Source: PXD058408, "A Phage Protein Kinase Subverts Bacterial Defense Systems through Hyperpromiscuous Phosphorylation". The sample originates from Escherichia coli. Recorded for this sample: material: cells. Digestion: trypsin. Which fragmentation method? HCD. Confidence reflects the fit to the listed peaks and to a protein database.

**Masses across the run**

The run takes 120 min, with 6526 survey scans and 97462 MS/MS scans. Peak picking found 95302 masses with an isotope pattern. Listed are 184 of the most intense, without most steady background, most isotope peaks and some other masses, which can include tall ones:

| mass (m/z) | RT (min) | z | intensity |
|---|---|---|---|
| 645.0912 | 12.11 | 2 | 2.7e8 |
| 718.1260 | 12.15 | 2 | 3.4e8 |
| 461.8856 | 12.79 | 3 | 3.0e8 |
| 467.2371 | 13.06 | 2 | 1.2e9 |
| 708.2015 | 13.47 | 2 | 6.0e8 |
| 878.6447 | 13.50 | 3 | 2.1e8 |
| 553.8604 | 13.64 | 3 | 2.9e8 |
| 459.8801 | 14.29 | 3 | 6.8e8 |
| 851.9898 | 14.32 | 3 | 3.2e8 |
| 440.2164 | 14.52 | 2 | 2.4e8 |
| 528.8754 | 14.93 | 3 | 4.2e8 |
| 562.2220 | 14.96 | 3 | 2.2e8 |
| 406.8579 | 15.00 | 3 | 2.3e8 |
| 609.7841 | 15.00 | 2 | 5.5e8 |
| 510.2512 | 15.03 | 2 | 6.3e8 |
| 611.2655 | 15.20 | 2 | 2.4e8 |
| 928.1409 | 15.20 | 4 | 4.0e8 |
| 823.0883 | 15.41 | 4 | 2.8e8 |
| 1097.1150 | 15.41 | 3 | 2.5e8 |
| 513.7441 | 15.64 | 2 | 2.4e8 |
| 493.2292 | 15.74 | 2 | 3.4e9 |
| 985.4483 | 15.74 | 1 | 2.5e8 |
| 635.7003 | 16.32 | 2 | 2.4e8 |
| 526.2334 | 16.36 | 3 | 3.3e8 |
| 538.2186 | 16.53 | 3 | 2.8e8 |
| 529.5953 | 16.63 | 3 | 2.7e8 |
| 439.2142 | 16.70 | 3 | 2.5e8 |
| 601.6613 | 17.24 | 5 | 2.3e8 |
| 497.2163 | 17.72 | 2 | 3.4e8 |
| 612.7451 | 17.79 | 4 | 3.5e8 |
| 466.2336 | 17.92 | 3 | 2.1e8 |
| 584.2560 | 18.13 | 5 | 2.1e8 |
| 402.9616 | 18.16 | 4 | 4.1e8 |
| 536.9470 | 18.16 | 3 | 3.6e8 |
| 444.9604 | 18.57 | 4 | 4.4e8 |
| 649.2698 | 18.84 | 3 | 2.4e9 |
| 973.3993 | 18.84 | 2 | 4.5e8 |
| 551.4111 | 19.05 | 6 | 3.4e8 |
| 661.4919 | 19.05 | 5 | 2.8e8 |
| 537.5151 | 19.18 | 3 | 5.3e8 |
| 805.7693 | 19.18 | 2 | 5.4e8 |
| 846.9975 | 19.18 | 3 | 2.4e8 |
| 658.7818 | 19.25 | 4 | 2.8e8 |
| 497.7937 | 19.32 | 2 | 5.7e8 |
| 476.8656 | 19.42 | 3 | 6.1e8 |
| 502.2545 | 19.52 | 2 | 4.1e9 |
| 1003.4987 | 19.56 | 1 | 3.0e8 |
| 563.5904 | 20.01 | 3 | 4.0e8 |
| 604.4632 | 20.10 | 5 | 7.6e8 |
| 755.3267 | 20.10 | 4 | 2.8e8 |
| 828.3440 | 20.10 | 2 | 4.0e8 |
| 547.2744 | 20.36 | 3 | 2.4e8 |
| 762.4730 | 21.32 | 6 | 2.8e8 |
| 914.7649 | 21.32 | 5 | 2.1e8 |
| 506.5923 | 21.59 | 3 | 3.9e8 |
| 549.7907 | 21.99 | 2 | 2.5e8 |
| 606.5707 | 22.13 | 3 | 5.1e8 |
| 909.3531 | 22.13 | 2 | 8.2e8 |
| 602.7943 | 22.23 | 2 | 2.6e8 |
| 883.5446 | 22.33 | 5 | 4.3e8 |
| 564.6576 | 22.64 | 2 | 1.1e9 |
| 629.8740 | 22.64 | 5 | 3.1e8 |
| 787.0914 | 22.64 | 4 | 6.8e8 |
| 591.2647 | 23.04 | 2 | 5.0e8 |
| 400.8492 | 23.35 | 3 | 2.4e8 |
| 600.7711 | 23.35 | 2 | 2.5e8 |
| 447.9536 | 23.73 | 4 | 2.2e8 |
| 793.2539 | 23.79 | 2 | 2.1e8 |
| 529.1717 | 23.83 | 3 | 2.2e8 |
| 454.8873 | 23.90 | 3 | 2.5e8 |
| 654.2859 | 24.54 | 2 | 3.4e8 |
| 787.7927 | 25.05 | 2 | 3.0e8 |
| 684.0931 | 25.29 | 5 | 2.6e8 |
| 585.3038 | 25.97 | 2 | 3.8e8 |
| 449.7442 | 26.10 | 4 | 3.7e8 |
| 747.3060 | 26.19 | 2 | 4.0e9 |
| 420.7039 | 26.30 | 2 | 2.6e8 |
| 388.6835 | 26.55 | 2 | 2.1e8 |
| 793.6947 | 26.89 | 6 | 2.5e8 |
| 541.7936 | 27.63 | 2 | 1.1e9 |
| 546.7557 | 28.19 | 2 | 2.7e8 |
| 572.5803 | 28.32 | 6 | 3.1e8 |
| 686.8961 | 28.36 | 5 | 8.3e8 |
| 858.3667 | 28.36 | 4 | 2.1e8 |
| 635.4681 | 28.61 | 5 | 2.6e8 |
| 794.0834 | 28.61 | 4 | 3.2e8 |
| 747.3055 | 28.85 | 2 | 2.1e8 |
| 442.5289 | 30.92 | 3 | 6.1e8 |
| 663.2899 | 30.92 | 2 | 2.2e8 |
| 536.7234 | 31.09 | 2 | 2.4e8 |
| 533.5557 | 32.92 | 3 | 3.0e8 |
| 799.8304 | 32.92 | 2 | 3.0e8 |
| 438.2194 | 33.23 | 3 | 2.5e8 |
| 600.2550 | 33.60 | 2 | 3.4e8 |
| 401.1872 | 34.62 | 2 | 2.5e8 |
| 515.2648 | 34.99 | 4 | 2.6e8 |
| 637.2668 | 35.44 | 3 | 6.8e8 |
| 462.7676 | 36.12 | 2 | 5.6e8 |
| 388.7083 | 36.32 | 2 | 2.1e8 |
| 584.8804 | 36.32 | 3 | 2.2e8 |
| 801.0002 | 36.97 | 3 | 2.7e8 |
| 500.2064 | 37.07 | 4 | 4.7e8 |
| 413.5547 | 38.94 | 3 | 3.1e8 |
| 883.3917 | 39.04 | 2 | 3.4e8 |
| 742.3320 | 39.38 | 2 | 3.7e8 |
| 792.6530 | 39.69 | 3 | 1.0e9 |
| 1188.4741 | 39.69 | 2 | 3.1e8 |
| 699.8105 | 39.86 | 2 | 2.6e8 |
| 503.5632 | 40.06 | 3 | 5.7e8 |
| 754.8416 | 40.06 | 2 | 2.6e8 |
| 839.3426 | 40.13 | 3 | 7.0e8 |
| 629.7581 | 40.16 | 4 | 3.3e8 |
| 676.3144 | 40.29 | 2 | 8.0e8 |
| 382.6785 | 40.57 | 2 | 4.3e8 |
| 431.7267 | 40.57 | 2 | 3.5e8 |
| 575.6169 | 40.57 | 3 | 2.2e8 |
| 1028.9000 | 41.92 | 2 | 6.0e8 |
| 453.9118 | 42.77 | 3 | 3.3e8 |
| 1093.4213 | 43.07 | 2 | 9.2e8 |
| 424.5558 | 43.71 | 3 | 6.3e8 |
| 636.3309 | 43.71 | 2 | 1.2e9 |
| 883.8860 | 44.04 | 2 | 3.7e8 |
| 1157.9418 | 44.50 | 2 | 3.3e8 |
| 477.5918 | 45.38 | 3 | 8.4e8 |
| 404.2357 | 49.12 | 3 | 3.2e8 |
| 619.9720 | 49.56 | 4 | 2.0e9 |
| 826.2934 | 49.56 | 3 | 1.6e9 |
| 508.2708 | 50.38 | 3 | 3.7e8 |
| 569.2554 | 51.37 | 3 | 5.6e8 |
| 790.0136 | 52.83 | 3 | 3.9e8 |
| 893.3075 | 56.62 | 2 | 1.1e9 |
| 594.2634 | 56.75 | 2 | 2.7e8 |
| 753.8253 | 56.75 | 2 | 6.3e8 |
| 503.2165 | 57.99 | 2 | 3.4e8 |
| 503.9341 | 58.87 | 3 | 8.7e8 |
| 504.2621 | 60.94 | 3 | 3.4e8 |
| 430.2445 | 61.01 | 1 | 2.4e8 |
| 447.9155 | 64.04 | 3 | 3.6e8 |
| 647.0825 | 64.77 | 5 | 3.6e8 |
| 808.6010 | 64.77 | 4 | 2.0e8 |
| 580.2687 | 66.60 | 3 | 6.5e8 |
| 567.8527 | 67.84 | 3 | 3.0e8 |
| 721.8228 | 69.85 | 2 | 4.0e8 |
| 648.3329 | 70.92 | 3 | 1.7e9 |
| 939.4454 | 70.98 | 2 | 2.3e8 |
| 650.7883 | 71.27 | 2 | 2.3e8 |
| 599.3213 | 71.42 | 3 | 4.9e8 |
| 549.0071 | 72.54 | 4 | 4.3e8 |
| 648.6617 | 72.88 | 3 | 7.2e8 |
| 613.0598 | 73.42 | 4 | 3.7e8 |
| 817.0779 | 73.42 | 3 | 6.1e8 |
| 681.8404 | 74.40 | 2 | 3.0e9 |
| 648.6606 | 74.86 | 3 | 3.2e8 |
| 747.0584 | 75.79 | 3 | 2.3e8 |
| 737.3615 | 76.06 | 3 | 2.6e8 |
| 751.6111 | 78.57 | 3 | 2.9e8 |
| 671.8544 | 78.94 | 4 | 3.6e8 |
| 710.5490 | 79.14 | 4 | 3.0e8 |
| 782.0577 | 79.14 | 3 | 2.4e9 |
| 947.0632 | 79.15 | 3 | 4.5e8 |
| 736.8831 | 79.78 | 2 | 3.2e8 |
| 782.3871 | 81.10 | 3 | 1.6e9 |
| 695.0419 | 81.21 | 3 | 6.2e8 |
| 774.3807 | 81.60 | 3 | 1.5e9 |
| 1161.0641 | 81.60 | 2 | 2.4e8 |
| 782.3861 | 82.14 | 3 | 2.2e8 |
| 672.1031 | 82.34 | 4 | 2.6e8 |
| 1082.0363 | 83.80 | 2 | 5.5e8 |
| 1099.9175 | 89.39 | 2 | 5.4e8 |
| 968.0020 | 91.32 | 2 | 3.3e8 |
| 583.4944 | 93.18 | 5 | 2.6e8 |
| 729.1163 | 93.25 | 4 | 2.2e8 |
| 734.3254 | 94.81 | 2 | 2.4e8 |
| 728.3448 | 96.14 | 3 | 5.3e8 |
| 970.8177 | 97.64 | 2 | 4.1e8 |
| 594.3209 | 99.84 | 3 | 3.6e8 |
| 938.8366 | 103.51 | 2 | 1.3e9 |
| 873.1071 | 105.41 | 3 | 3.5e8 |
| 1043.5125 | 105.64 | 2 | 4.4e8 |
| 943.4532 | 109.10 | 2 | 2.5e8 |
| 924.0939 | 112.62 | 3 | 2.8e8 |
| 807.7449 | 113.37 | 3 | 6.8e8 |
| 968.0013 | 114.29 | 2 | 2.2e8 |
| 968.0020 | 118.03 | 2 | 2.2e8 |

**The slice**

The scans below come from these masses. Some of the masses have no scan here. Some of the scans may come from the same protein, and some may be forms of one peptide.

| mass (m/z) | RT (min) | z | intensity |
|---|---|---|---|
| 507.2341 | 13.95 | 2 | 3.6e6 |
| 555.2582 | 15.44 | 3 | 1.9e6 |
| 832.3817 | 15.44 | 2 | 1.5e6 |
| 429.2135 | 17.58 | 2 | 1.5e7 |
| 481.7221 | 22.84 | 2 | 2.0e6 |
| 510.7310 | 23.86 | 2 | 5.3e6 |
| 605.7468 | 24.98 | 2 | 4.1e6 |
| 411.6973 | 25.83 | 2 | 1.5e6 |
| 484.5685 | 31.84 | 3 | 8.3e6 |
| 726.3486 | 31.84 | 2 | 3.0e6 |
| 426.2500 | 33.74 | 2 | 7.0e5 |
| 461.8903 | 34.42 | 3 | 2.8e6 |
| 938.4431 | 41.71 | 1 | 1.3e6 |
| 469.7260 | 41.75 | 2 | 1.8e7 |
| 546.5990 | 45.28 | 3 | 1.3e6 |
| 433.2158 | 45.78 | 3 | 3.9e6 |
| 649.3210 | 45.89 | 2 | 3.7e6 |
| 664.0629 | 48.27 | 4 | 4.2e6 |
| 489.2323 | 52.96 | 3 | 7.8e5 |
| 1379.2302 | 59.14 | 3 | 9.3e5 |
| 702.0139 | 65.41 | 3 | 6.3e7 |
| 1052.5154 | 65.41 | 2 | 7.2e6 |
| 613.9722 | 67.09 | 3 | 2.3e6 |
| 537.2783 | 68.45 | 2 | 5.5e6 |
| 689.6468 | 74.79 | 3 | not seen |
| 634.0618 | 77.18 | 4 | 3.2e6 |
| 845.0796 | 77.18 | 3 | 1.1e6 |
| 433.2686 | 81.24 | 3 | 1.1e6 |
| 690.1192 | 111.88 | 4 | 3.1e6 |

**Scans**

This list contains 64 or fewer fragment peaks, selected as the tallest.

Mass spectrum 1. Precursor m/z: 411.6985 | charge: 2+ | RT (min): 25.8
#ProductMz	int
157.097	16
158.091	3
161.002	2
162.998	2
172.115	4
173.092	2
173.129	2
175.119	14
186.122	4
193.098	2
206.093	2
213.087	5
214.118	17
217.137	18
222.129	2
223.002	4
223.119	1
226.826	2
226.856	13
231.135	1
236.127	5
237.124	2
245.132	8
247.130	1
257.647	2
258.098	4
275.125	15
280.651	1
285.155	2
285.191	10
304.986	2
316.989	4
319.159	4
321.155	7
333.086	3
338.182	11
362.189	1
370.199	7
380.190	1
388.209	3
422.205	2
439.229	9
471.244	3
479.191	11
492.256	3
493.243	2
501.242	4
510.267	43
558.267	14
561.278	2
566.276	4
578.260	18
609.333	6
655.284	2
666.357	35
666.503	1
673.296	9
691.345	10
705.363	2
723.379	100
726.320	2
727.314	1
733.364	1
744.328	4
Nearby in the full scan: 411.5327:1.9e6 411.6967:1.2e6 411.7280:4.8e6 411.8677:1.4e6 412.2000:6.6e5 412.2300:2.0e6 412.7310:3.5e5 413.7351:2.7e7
Rank 1: MLVC(cam)GDK
ID confidence: 0.65
Lower-ranked matches: none found
Source protein: Threonine--tRNA ligase (thrS, Q8XE27), if the peptide is right
Fragment annotation: [(217.137, "a2"), (245.132, "b2"), (319.159, "y3"), (479.191, "y4"), (578.260, "y5"), (691.345, "y6")]

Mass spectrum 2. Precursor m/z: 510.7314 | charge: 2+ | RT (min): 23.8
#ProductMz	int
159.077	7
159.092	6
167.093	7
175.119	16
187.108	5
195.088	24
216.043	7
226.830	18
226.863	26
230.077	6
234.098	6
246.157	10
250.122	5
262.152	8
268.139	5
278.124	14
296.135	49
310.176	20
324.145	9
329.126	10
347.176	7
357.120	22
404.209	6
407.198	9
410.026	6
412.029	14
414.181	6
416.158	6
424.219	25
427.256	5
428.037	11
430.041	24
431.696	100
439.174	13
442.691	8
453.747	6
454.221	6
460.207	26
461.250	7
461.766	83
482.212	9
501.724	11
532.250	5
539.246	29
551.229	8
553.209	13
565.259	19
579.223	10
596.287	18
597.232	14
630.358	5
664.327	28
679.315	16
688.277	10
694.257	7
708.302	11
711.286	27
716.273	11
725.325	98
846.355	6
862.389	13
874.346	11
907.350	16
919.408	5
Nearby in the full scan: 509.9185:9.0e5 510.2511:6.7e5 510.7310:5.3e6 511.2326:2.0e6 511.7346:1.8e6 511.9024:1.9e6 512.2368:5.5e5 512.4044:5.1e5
Rank 1: TGHWDNYK
ID confidence: 0.99
Lower-ranked matches: none found
Source protein: Threonine--tRNA ligase (thrS, Q8XE27)
Fragment annotation: [(159.077, "b2"), (159.092, "Imm-W"), (167.093, "int. GH-28"), (195.088, "int. GH"), (230.077, "int. DN"), (268.139, "a3"), (278.124, "b3-18"), (296.135, "b3"), (310.176, "y2"), (324.145, "int. HW"), (407.198, "y3-17"), (416.158, "int. WDN"), (424.219, "y3"), (431.696, "y6^2+"), (439.174, "int. HWD"), (454.221, "a4"), (460.207, "y7^2+"), (482.212, "b4"), (501.724, "precursor-18^2+"), (539.246, "y4"), (579.223, "b5-18"), (694.257, "b6-17"), (708.302, "y5-17"), (711.286, "b6"), (725.325, "y5"), (846.355, "a7"), (862.389, "y6"), (874.346, "b7"), (919.408, "y7")]

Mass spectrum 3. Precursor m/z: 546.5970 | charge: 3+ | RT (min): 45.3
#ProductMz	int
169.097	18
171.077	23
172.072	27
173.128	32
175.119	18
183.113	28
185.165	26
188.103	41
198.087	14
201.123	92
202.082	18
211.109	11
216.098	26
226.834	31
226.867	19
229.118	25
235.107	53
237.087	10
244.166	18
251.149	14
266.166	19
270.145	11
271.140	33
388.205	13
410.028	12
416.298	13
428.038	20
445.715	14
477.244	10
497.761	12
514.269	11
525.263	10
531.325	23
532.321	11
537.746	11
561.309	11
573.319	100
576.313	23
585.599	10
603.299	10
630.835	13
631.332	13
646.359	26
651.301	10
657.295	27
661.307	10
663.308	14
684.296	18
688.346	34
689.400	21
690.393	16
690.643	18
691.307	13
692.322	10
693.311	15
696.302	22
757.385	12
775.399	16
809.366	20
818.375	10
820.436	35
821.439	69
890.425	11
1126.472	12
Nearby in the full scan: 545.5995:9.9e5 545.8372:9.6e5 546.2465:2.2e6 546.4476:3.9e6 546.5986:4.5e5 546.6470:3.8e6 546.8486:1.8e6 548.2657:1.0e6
Rank 1: DFDDPLNQQHRPR
ID confidence: 0.90
Lower-ranked matches: none found
Source protein: DNA-cytosine methyltransferase (dcm, P0AEE0)
Fragment annotation: [(175.119, "y1"), (235.107, "a2"), (573.319, "y9^2+"), (630.835, "y10^2+"), (631.332, "y10^2+ isotope"), (688.346, "y11^2+"), (821.439, "y6")]
Looks chimeric with: NGVMIVNTSR, 2+, precursor 545.79. Ions: b2 172.072, b3 271.140, y4 477.244, y5 576.313, y6 689.400, y7 820.436

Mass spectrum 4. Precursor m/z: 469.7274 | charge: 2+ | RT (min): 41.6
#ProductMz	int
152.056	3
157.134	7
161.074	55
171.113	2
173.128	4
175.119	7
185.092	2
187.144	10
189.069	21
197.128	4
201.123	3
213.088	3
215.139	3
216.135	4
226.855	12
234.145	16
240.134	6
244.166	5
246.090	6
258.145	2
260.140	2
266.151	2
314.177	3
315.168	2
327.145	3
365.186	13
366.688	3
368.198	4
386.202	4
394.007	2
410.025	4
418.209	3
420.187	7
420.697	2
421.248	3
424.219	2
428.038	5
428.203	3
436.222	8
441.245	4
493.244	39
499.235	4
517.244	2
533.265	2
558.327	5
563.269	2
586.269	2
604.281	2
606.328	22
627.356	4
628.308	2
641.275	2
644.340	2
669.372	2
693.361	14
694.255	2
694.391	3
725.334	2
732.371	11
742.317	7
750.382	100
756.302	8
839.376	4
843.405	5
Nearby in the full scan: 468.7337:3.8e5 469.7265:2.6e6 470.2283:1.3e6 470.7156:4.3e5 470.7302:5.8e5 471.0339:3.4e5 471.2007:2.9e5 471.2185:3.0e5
Rank 1: GMGSLGAMSK
ID confidence: 0.99
Lower-ranked matches: none found
Source protein: Inosine-5'-monophosphate dehydrogenase (guaB, P0ADG8)
Fragment annotation: [(161.074, "a2"), (171.113, "int. LG"), (173.128, "int. SL-28"), (189.069, "b2"), (201.123, "int. SL"), (216.135, "y2-18"), (234.145, "y2"), (240.134, "int. GSL-18"), (246.090, "b3"), (258.145, "int. GSL"), (315.168, "int. GSLG"), (365.186, "y3"), (366.688, "y8-18^2+"), (418.209, "y4-18"), (436.222, "y4"), (493.244, "y5"), (606.328, "y6"), (693.361, "y7"), (732.371, "y8-18"), (750.382, "y8")]

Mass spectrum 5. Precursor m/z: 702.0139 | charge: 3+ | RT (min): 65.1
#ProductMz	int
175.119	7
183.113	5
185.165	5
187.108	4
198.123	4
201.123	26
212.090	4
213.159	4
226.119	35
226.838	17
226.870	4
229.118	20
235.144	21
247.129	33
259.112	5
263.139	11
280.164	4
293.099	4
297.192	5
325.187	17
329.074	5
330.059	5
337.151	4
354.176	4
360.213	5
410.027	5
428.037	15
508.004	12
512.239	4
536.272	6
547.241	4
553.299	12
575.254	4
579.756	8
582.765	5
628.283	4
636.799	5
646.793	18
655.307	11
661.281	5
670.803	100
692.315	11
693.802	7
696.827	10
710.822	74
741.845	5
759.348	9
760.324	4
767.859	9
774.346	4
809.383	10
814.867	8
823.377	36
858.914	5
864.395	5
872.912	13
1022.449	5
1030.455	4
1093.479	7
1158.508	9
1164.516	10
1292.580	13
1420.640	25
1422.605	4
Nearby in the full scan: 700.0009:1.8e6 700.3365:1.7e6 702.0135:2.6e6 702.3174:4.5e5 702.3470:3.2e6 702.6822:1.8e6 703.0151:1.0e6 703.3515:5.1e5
Rank 1: VYAGNEHNHAAQQPQVLDI
ID confidence: 0.99
Lower-ranked matches: none found
Source protein: Large ribosomal subunit protein uL13 (rplM, P0AA12)
Fragment annotation: [(185.165, "int. VL-28"), (198.123, "int. QP-28"), (213.159, "int. VL"), (226.119, "int. QP"), (229.118, "y2-18"), (235.144, "a2"), (247.129, "y2"), (263.139, "b2"), (325.187, "int. PQV"), (354.176, "int. QQP"), (360.213, "y3"), (547.241, "b10^2+"), (553.299, "int. PQVLD"), (582.765, "b11^2+"), (646.793, "b12^2+"), (710.822, "b13^2+"), (759.348, "b14^2+"), (814.867, "b15-17^2+"), (823.377, "b15^2+"), (864.395, "b16-17^2+"), (872.912, "b16^2+"), (1022.449, "b9"), (1093.479, "b10"), (1164.516, "b11"), (1292.580, "b12"), (1420.640, "b13")]

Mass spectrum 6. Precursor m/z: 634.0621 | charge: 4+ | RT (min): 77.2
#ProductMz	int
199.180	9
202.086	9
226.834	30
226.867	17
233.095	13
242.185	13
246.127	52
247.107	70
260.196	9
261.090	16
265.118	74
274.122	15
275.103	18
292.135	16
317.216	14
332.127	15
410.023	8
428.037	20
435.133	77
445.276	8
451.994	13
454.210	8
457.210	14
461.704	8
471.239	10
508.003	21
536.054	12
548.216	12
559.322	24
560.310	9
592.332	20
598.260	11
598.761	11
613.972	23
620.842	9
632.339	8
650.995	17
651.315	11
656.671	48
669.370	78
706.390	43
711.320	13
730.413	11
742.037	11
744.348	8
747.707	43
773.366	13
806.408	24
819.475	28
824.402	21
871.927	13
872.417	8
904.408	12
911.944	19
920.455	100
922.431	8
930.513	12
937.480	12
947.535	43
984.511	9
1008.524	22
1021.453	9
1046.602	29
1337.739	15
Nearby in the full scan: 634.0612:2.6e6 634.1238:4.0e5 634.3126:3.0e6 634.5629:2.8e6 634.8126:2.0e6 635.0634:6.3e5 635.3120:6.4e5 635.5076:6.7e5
Rank 1: EYC(cam)IKPMNC(cam)PGHVQIFNQGLK
ID confidence: 0.99
Lower-ranked matches: none found
Source protein: Threonine--tRNA ligase (thrS, Q8XE27)
Fragment annotation: [(242.185, "y2-18"), (246.127, "int. C(cam)I-28"), (260.196, "y2"), (265.118, "a2"), (274.122, "int. C(cam)I"), (275.103, "b2-18"), (317.216, "y3"), (435.133, "b3-18"), (445.276, "y4"), (471.239, "int. KPMN"), (548.216, "b4-18"), (559.322, "y5"), (592.332, "y10^2+"), (613.972, "y16^3+"), (620.842, "y11^2+"), (656.671, "y17^3+"), (669.370, "y12^2+"), (706.390, "y6"), (747.707, "y19^3+"), (773.366, "b6-18"), (806.408, "y14^2+"), (819.475, "y7"), (871.927, "y15^2+"), (904.408, "b7-18"), (911.944, "y16-17^2+"), (920.455, "y16^2+"), (922.431, "b7"), (930.513, "y8-17"), (947.535, "y8"), (984.511, "y17^2+"), (1046.602, "y9"), (1337.739, "y12")]
Looks chimeric with: MEAIINSMTMK, 2+, precursor 634.81. Ions: b2 261.090, b3 332.127, y6 711.320, y7 824.402, y8 937.480, y9 1008.524

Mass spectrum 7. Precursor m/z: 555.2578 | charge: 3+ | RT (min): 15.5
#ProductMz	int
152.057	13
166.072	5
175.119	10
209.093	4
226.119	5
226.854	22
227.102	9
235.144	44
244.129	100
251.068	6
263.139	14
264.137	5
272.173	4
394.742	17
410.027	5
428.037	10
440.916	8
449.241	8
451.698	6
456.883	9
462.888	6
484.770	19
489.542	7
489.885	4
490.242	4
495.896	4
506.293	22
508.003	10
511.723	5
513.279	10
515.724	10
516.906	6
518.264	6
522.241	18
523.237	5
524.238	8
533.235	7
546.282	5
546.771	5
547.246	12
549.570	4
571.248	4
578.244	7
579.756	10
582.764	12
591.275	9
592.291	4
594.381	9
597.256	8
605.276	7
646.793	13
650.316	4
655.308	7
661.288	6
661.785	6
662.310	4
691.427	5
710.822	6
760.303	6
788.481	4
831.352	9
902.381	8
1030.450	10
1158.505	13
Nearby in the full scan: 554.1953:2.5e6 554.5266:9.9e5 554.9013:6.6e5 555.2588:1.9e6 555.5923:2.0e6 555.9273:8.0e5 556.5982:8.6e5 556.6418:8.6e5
Compared with scan 5, the neutral mass is about 440.27 Da lighter. Shared peaks include that scan's b2, b10^2+, b11^2+, b12^2+ and b13^2+.
Rank 1: VYAGNEHNHAAQQPQ
ID confidence: 0.90
Lower-ranked matches: none found
Source protein: Large ribosomal subunit protein uL13 (rplM, P0AA12)
Fragment annotation: [(226.119, "y2-18"), (227.102, "y2-17"), (235.144, "a2"), (244.129, "y2"), (263.139, "b2"), (511.723, "b9^2+"), (547.246, "b10^2+"), (582.764, "b11^2+"), (646.793, "b12^2+"), (710.822, "b13^2+")]

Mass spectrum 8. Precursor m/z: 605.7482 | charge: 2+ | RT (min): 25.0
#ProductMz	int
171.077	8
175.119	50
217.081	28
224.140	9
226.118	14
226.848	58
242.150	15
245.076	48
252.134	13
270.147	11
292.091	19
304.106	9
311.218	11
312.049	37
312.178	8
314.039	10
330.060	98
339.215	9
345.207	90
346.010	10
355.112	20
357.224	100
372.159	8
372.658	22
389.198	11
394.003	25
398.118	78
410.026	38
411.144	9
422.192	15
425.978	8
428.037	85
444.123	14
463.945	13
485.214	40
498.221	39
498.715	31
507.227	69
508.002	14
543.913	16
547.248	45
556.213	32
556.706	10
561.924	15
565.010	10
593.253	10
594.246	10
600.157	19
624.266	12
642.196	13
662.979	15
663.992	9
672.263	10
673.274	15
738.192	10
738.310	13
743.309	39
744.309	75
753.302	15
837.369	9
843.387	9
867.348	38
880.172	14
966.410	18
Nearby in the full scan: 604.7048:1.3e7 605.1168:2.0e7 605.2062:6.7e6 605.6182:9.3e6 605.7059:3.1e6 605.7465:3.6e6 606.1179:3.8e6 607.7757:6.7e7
Rank 1: DEVNGC(gsh)IR
ID confidence: 0.40
Lower-ranked matches: none found
Source protein: Threonine--tRNA ligase (thrS, Q8XE27), if the peptide is right
Fragment annotation: [(175.119, "y1"), (217.081, "a2"), (245.076, "b2"), (753.302, "y4"), (867.348, "y5"), (966.410, "y6")]

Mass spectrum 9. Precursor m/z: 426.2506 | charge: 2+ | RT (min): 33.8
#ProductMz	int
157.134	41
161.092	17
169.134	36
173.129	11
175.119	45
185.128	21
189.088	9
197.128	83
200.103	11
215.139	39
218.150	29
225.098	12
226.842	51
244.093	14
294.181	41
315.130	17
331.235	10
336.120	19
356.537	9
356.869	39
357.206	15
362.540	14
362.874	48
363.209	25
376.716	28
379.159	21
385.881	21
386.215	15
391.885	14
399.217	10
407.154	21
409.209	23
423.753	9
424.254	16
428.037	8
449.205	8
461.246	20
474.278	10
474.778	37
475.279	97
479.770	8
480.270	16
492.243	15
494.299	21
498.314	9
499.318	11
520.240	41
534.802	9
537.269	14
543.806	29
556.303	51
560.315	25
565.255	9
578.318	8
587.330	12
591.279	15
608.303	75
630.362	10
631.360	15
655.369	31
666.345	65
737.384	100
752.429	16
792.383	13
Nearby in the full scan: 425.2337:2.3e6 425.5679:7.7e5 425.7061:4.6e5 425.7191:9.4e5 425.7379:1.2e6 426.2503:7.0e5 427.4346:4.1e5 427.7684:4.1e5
Rank 1: VPVMIHR
ID confidence: 0.98
Lower-ranked matches: none found
Source protein: Threonine--tRNA ligase (thrS, Q8XE27)
Fragment annotation: [(169.134, "a2"), (175.119, "y1"), (197.128, "b2"), (376.716, "y6^2+"), (556.303, "y4"), (655.369, "y5"), (752.429, "y6")]
Looks chimeric with: IAGDYIAK, 2+, precursor 425.74. Ions: b2 185.128, y2 218.150, y3 331.235, y4 494.299, b5 520.240, y6 666.345, y7 737.384

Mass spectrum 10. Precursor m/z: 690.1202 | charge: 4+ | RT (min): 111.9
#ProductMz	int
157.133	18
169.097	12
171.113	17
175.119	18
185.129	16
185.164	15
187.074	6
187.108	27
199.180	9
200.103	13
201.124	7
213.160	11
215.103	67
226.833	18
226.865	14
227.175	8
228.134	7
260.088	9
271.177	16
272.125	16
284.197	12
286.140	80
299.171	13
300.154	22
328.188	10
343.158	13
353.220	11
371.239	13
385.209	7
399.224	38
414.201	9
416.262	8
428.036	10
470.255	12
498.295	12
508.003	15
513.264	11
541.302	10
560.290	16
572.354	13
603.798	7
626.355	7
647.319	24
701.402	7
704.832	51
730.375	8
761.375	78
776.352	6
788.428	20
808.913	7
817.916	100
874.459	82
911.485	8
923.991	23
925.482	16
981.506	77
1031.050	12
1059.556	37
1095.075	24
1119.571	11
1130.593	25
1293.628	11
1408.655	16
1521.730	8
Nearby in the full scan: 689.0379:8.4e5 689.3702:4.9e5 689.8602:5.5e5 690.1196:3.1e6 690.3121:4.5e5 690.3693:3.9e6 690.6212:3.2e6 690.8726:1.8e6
Rank 1: VDALVAAGVDVLLIDSSHGHSEGVLQR
ID confidence: 0.99
Lower-ranked matches: none found
Source protein: Inosine-5'-monophosphate dehydrogenase (guaB, P0ADG8)
Fragment annotation: [(157.133, "int. AL-28"), (171.113, "int. VA"), (175.119, "y1"), (185.129, "int. AL"), (185.164, "int. LV-28"), (187.074, "int. DA"), (187.108, "a2"), (199.180, "int. LL-28"), (200.103, "int. AAG"), (213.160, "int. LV"), (215.103, "b2"), (227.175, "int. LL"), (228.134, "int. AGV"), (272.125, "int. GVD"), (284.197, "int. ALV"), (286.140, "b3"), (299.171, "int. VAAG"), (300.154, "int. DAL"), (328.188, "int. DVL"), (399.224, "b4"), (416.262, "y3"), (498.295, "b5"), (560.290, "y10^2+"), (572.354, "y5"), (603.798, "y11^2+"), (647.319, "y12^2+"), (701.402, "y6"), (704.832, "y13^2+"), (730.375, "y21^3+"), (761.375, "y14^2+"), (788.428, "y7"), (808.913, "y15-18^2+"), (817.916, "y15^2+"), (874.459, "y16^2+"), (911.485, "b10"), (923.991, "y17^2+"), (925.482, "y8"), (981.506, "y18^2+"), (1031.050, "y19^2+"), (1059.556, "y20^2+"), (1095.075, "y21^2+"), (1119.571, "y10"), (1130.593, "y22^2+"), (1293.628, "y12"), (1408.655, "y13"), (1521.730, "y14")]

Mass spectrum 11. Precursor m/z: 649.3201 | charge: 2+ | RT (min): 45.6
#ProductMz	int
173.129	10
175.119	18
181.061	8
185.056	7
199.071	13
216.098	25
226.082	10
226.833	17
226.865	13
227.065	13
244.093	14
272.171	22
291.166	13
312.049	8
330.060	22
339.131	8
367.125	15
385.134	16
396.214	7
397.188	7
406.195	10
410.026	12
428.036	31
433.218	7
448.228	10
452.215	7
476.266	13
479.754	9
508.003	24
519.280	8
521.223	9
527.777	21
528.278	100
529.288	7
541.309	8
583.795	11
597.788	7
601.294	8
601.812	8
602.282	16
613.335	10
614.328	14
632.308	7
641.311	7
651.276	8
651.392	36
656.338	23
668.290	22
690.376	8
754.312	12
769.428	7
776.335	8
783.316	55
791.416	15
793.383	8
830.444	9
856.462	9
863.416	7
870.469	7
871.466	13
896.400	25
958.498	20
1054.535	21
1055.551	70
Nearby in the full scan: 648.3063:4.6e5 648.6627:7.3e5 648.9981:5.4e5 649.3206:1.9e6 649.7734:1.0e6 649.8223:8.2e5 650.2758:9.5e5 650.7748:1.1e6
Rank 1: NEPSGSLHGLMR
ID confidence: 0.90
Lower-ranked matches: none found
Source protein: Threonine--tRNA ligase (thrS, Q8XE27)
Fragment annotation: [(175.119, "y1"), (216.098, "a2"), (226.082, "b2-18"), (227.065, "b2-17"), (244.093, "b2"), (476.266, "y4"), (527.777, "y10^2+"), (583.795, "y11-17^2+"), (613.335, "y5"), (668.290, "b7-17"), (870.469, "y8"), (1054.535, "y10")]
Looks chimeric with: EDGTIDFDDGSK, 2+, precursor 649.77. Ions: y3 291.166, y4 406.195, y5 521.223, y7 783.316, y8 896.400

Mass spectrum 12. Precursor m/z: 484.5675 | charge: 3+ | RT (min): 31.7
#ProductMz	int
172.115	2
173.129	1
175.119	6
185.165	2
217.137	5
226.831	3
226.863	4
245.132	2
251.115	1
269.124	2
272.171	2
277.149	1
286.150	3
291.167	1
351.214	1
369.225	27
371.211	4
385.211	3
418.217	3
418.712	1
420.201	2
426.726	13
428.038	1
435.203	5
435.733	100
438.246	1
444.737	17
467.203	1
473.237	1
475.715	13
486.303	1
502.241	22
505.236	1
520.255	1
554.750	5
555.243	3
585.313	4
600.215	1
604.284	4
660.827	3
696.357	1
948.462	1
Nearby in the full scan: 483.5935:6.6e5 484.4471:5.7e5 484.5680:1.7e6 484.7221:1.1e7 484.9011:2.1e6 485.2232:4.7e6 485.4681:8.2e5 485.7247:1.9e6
Rank 1: MLVC(cam)GDKEVESGK
ID confidence: 0.90
Lower-ranked matches: none found
Source protein: Threonine--tRNA ligase (thrS, Q8XE27)
Fragment annotation: [(217.137, "a2"), (245.132, "b2"), (291.167, "y3"), (554.750, "y10^2+"), (604.284, "y11^2+"), (660.827, "y12^2+"), (948.462, "y9")]

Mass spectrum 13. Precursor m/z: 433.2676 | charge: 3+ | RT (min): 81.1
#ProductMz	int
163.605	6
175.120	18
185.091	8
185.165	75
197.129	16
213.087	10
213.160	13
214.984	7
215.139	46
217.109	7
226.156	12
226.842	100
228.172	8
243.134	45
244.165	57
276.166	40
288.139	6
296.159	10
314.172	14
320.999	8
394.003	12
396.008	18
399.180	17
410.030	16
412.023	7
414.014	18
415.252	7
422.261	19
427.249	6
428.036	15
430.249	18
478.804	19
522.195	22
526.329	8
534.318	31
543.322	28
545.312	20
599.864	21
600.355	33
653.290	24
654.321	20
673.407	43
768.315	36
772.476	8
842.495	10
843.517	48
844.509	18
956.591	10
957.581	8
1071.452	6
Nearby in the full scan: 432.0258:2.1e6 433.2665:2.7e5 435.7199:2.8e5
Rank 1: VIEIAVKGMLPK
ID confidence: 0.99
Lower-ranked matches: none found
Source protein: Large ribosomal subunit protein uL13 (rplM, P0AA12)
Fragment annotation: [(185.165, "a2"), (213.160, "b2"), (226.156, "y2-18"), (244.165, "y2"), (296.159, "int. EIA-18"), (314.172, "int. EIA"), (422.261, "y8^2+"), (430.249, "int. KGML"), (478.804, "y9^2+"), (526.329, "b5"), (534.318, "y10-18^2+"), (543.322, "y10^2+"), (545.312, "y5"), (599.864, "y11^2+"), (673.407, "y6"), (772.476, "y7"), (843.517, "y8"), (956.591, "y9")]

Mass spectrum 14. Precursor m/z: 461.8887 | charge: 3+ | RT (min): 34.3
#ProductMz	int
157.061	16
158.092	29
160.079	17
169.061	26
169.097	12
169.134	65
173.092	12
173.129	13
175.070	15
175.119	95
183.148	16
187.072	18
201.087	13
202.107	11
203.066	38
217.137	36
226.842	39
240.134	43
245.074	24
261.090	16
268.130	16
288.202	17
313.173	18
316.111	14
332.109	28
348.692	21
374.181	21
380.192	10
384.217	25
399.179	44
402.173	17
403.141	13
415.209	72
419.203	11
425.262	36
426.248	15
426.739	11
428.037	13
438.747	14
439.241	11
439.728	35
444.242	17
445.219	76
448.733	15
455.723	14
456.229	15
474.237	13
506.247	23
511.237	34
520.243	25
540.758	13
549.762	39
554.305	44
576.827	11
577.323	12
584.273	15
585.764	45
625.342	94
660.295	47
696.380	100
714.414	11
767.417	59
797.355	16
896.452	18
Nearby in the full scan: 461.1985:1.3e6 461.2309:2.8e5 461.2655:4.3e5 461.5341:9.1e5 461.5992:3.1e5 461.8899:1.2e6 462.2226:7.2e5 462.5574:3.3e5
Rank 1: EGVSDEAAAEHIR
ID confidence: 0.99
Lower-ranked matches: none found
Source protein: DNA-cytosine methyltransferase (dcm, P0AEE0)
Fragment annotation: [(158.092, "y1-17"), (169.061, "b2-18"), (173.092, "int. EA-28"), (175.070, "int. SD-28"), (175.119, "y1"), (187.072, "b2"), (201.087, "int. EA"), (203.066, "int. SD"), (268.130, "b3-18"), (288.202, "y2"), (313.173, "y5^2+"), (332.109, "int. SDE"), (348.692, "y6^2+"), (380.192, "int. EHI"), (425.262, "y3"), (439.728, "y8-18^2+"), (448.733, "y8^2+"), (506.247, "y9^2+"), (540.758, "y10-18^2+"), (549.762, "y10^2+"), (554.305, "y4"), (625.342, "y5"), (696.380, "y6"), (767.417, "y7"), (896.452, "y8")]

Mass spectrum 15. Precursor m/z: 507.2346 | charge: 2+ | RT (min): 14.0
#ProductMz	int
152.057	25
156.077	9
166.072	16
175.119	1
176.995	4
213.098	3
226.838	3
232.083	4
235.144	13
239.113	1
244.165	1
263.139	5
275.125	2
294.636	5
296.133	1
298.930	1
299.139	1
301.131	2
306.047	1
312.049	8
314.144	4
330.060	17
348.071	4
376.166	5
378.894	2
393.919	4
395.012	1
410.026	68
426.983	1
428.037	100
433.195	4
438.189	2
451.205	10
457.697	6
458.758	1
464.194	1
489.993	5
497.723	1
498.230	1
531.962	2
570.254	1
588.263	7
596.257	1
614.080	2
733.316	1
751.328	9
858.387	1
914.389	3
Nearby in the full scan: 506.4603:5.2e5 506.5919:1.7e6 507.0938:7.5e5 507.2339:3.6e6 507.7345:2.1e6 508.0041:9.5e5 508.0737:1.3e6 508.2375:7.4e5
Rank 1: VYYHHTGH
ID confidence: 0.99
Lower-ranked matches: none found
Source protein: Large ribosomal subunit protein uL13 (rplM, P0AA12)
Fragment annotation: [(156.077, "y1"), (213.098, "y2"), (235.144, "a2"), (263.139, "b2"), (294.636, "y5^2+"), (296.133, "y3-18"), (314.144, "y3"), (376.166, "y6^2+"), (433.195, "y4-18"), (438.189, "int. YHH"), (451.205, "y4"), (457.697, "y7^2+"), (464.194, "int. YYH"), (498.230, "precursor-18^2+"), (570.254, "y5-18"), (588.263, "y5"), (733.316, "y6-18"), (751.328, "y6"), (858.387, "b7"), (914.389, "y7")]

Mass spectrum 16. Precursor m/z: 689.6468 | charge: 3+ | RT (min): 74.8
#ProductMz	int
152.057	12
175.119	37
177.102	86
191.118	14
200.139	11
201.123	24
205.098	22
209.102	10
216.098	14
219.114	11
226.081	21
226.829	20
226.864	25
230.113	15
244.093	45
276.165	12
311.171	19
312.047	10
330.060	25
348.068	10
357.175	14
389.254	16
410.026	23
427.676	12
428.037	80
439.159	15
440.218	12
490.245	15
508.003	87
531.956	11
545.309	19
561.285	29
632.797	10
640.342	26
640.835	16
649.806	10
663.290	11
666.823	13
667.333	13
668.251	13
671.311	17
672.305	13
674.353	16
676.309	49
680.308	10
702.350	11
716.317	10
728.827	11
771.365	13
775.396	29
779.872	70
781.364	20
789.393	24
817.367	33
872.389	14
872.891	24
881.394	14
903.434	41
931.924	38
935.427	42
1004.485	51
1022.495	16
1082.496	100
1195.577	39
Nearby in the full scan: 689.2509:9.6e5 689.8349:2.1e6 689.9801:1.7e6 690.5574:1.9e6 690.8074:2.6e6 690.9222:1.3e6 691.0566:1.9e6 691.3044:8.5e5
Rank 1: GFTQDDAHIFC(cam)TEEQIR
ID confidence: 0.99
Lower-ranked matches: none found
Source protein: Threonine--tRNA ligase (thrS, Q8XE27)
Fragment annotation: [(175.119, "y1"), (177.102, "a2"), (205.098, "b2"), (427.676, "b8-18^2+"), (439.159, "int. DDAH"), (545.309, "y4"), (666.823, "y10^2+"), (674.353, "y5"), (702.350, "y11^2+"), (775.396, "y6"), (817.367, "y13^2+"), (872.389, "y14-18^2+"), (872.891, "y14-17^2+"), (881.394, "y14^2+"), (931.924, "y15^2+"), (935.427, "y7"), (1082.496, "y8"), (1195.577, "y9")]

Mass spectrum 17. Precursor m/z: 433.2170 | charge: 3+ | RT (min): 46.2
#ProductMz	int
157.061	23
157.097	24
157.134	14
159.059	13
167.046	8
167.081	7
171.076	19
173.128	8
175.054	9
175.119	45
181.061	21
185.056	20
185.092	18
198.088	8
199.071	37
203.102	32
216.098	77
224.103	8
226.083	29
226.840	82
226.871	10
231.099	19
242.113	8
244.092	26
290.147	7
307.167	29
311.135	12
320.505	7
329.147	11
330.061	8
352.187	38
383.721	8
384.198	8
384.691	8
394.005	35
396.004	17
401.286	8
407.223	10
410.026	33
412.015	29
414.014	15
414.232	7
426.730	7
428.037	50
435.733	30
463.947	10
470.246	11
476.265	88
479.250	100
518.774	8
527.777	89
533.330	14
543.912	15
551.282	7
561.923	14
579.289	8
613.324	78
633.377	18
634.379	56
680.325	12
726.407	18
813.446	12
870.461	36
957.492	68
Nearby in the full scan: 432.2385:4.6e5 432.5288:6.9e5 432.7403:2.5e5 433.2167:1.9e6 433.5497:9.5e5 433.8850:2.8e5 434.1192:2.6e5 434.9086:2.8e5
The same neutral mass as scan 11, at another charge. The peaks in common include scan 11's b2, y1, y4, y5, y8 and y10^2+.
Rank 1: NEPSGSLHGLMR
ID confidence: 0.99
Lower-ranked matches: none found
Source protein: Threonine--tRNA ligase (thrS, Q8XE27)
Fragment annotation: [(157.097, "int. PS-28"), (167.081, "int. PS-18"), (175.119, "y1"), (185.092, "int. PS"), (216.098, "a2"), (224.103, "int. PSG-18"), (226.083, "b2-18"), (242.113, "int. PSG"), (244.092, "b2"), (307.167, "y5^2+"), (329.147, "int. PSGS"), (352.187, "y10^3+"), (407.223, "y7^2+"), (426.730, "y8-18^2+"), (435.733, "y8^2+"), (470.246, "y9-18^2+"), (476.265, "y4"), (479.250, "y9^2+"), (518.774, "y10-18^2+"), (527.777, "y10^2+"), (579.289, "int. PSGSLH"), (613.324, "y5"), (726.407, "y6"), (813.446, "y7"), (870.461, "y8"), (957.492, "y9")]

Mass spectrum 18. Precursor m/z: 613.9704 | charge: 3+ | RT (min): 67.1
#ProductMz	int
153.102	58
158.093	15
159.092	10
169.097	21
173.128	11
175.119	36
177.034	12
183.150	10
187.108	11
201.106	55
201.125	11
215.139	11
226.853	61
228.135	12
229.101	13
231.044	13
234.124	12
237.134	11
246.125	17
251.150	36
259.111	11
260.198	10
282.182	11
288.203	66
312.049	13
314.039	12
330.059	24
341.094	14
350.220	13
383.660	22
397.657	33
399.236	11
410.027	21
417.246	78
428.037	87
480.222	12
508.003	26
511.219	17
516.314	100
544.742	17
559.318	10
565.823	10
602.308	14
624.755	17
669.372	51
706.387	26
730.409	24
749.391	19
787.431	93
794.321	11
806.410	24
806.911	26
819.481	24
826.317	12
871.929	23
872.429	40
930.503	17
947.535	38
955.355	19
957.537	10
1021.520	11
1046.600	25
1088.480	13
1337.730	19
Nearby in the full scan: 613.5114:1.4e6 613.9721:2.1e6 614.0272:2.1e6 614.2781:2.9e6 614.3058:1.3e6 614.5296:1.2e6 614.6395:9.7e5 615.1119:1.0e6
Against scan 6, this peptide measures about 693.33 Da lighter. Shared peaks include that scan's y6, y7, y8, y9, y12, y12^2+, y14^2+ and y15^2+. Moved by the same mass: that scan's b7 to 229.101 (b2 here).
Rank 1: PMNC(cam)PGHVQIFNQGLK
ID confidence: 0.99
Lower-ranked matches: none found
Source protein: Threonine--tRNA ligase (thrS, Q8XE27)
Fragment annotation: [(201.106, "a2"), (229.101, "b2"), (260.198, "y2"), (397.657, "b7^2+"), (511.219, "b9^2+"), (559.318, "y5"), (669.372, "y12^2+"), (706.387, "y6"), (749.391, "y13^2+"), (794.321, "b7"), (806.410, "y14^2+"), (806.911, "y14^2+ isotope"), (819.481, "y7"), (871.929, "y15^2+"), (872.429, "y15^2+ isotope"), (930.503, "y8-17"), (947.535, "y8"), (1046.600, "y9"), (1337.730, "y12")]

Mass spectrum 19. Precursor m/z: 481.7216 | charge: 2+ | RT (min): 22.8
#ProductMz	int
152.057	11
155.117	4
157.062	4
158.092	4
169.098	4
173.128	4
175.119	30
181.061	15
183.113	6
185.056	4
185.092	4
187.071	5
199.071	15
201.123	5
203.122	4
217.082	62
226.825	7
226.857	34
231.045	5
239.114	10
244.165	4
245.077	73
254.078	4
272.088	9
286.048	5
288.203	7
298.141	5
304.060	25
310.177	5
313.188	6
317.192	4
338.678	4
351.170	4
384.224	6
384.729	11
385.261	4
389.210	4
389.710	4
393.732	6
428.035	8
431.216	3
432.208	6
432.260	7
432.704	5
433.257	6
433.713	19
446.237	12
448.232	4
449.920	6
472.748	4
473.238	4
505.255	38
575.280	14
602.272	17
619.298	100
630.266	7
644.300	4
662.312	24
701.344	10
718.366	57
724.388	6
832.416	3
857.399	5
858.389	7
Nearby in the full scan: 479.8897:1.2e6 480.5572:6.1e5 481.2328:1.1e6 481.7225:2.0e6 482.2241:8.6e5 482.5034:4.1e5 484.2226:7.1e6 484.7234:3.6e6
Rank 1: DEVNGC(cam)IR
ID confidence: 0.99
Lower-ranked matches: none found
Source protein: Threonine--tRNA ligase (thrS, Q8XE27)
Fragment annotation: [(158.092, "y1-17"), (175.119, "y1"), (217.082, "a2"), (245.077, "b2"), (288.203, "y2"), (351.170, "y6-17^2+"), (448.232, "y3"), (505.255, "y4"), (602.272, "y5-17"), (619.298, "y5"), (701.344, "y6-17"), (718.366, "y6")]
Looks chimeric with: EGLSEEAAR, 2+, precursor 481.23. Ions: b2 187.071, y3 317.192, y4 446.237, y5 575.280, y6 662.312, y8 832.416

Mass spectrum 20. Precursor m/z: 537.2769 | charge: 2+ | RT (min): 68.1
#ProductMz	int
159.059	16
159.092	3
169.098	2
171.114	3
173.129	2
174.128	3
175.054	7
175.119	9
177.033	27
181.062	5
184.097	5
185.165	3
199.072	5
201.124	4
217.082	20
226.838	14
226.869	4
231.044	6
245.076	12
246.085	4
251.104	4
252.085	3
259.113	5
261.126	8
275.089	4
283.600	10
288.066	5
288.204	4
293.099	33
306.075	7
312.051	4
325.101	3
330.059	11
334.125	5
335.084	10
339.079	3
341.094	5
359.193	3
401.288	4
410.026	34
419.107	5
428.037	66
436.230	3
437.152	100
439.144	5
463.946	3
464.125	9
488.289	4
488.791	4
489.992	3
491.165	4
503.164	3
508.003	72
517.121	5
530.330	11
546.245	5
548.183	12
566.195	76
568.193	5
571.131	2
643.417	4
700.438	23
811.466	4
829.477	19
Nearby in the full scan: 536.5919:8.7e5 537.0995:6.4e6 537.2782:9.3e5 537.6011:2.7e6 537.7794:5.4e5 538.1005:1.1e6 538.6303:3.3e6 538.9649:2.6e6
Rank 1: DEEGLEIIR
ID confidence: 0.90
Lower-ranked matches: none found
Source protein: Threonine--tRNA ligase (thrS, Q8XE27)
Fragment annotation: [(175.119, "y1"), (217.082, "a2"), (245.076, "b2"), (288.204, "y2"), (401.288, "y3"), (530.330, "y4"), (643.417, "y5"), (700.438, "y6"), (811.466, "y7-18"), (829.477, "y7")]

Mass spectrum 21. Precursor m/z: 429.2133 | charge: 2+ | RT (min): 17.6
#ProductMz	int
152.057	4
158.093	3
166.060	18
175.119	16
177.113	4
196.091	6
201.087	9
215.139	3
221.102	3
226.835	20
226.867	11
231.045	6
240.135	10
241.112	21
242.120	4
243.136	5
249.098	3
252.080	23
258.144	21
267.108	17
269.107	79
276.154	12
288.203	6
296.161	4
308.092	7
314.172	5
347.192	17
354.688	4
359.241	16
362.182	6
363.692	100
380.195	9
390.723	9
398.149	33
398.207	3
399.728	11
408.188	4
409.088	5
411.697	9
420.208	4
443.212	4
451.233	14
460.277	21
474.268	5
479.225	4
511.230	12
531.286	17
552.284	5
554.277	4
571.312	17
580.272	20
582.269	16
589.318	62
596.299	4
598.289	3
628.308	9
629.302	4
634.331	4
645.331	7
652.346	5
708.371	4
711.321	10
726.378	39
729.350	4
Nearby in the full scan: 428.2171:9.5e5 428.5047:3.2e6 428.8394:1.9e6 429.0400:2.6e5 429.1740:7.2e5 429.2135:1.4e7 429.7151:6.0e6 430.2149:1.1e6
Rank 1: MHELAEK
ID confidence: 0.99
Lower-ranked matches: none found
Source protein: Threonine--tRNA ligase (thrS, Q8XE27)
Fragment annotation: [(201.087, "int. AE"), (215.139, "int. EL-28"), (241.112, "a2"), (243.136, "int. EL"), (249.098, "int. HE-18"), (258.144, "y2-18"), (267.108, "int. HE"), (269.107, "b2"), (276.154, "y2"), (296.161, "int. ELA-18"), (314.172, "int. ELA"), (347.192, "y3"), (354.688, "y6-18^2+"), (362.182, "int. HEL-18"), (363.692, "y6^2+"), (380.195, "int. HEL"), (398.149, "b3"), (420.208, "precursor-18^2+"), (443.212, "int. ELAE"), (460.277, "y4"), (511.230, "b4"), (554.277, "a5"), (571.312, "y5-18"), (582.269, "b5"), (589.318, "y5"), (708.371, "y6-18"), (726.378, "y6")]

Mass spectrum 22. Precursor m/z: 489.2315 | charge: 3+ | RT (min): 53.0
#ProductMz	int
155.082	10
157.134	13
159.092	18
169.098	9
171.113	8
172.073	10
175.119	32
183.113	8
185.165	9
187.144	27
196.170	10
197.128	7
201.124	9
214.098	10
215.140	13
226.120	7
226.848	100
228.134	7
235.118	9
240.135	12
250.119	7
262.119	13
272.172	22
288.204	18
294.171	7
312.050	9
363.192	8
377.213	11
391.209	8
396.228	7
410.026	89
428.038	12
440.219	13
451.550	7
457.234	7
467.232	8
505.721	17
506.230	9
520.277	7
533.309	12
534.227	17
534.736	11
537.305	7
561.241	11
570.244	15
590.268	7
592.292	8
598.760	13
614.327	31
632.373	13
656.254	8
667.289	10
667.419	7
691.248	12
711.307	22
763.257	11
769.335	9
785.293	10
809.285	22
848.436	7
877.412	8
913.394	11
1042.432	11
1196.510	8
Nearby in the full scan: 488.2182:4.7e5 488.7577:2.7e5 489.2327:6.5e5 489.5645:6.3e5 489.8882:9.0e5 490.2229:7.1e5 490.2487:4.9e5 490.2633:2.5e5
Rank 1: VGIGPGSIC(gsh)TTR
ID confidence: 0.40
Lower-ranked matches: none found
Source protein: Inosine-5'-monophosphate dehydrogenase (guaB, P0ADG8), if the peptide is right
Fragment annotation: [(175.119, "y1"), (377.213, "y3"), (561.241, "y8-18^2+"), (570.244, "y8^2+"), (598.760, "y9^2+"), (785.293, "y4"), (1042.432, "y7"), (1196.510, "y9")]

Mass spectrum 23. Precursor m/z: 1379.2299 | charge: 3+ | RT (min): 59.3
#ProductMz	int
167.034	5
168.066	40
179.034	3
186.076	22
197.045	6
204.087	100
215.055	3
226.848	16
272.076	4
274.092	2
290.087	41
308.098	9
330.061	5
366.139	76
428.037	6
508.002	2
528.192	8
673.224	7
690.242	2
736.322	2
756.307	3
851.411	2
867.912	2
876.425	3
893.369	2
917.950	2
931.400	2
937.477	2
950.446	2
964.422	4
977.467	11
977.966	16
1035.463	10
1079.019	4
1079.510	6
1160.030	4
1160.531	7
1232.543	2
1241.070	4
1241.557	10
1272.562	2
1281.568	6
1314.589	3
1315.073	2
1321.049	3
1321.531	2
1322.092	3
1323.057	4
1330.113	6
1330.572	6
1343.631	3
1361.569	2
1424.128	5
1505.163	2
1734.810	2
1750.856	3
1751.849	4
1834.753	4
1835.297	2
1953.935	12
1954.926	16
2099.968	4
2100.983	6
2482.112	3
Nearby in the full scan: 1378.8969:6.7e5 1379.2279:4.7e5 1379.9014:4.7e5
Rank 1: unassigned

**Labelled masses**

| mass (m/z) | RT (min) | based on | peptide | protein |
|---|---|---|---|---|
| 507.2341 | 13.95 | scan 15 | VYYHHTGH | rplM |
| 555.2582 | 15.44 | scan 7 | VYAGNEHNHAAQQPQ | rplM |
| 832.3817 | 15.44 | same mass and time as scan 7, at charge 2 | VYAGNEHNHAAQQPQ | rplM |
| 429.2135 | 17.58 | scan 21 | MHELAEK | thrS |
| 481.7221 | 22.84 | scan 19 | DEVNGC(cam)IR | thrS |
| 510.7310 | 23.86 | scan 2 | TGHWDNYK | thrS |
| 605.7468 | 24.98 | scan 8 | DEVNGC(gsh)IR (only a guess) | thrS, if the peptide is right |
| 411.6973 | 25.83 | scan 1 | MLVC(cam)GDK (uncertain) | thrS, if the peptide is right |
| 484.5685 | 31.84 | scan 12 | MLVC(cam)GDKEVESGK | thrS |
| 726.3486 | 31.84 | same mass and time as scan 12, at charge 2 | MLVC(cam)GDKEVESGK | thrS |
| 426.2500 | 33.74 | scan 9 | VPVMIHR | thrS |
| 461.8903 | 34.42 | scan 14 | EGVSDEAAAEHIR | dcm |
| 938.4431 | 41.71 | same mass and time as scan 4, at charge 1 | GMGSLGAMSK | guaB |
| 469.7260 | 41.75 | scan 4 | GMGSLGAMSK | guaB |
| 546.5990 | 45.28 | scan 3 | DFDDPLNQQHRPR | dcm |
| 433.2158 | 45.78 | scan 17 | NEPSGSLHGLMR | thrS |
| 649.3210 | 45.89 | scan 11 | NEPSGSLHGLMR | thrS |
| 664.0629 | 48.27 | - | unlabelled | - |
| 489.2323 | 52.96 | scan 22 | VGIGPGSIC(gsh)TTR (only a guess) | guaB, if the peptide is right |
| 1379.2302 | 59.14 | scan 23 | unlabelled | - |
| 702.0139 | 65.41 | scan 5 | VYAGNEHNHAAQQPQVLDI | rplM |
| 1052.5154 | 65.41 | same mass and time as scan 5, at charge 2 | VYAGNEHNHAAQQPQVLDI | rplM |
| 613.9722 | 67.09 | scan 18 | PMNC(cam)PGHVQIFNQGLK | thrS |
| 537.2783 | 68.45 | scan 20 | DEEGLEIIR | thrS |
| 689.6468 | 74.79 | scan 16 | GFTQDDAHIFC(cam)TEEQIR | thrS |
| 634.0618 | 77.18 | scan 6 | EYC(cam)IKPMNC(cam)PGHVQIFNQGLK | thrS |
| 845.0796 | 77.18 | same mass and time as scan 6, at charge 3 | EYC(cam)IKPMNC(cam)PGHVQIFNQGLK | thrS |
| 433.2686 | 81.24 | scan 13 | VIEIAVKGMLPK | rplM |
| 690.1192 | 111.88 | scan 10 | VDALVAAGVDVLLIDSSHGHSEGVLQR | guaB |

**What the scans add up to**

- Scans 2, 6, 9, 11, 12, 16, 17, 18, 19, 20 and 21: 10 peptides of Threonine--tRNA ligase (thrS, Q8XE27). These scans cover residues 64-72, 124-130, 307-314, 326-346, 364-375, 378-402, 506-512 and 593-605 of its 642 residues. Scans 1 and 8 may belong here too.
- Scans 3 and 14: 2 peptides of DNA-cytosine methyltransferase (dcm, P0AEE0). These scans cover residues 150-162 and 388-400 of its 472 residues.
- Scans 4 and 10: 2 peptides of Inosine-5'-monophosphate dehydrogenase (guaB, P0ADG8). These scans cover residues 234-260 and 387-396 of its 488 residues. Scan 22 may belong here too.
- Scans 5, 7, 13 and 15: 4 peptides of Large ribosomal subunit protein uL13 (rplM, P0AA12). These scans cover residues 73-80, 100-111 and 124-142 of its 142 residues.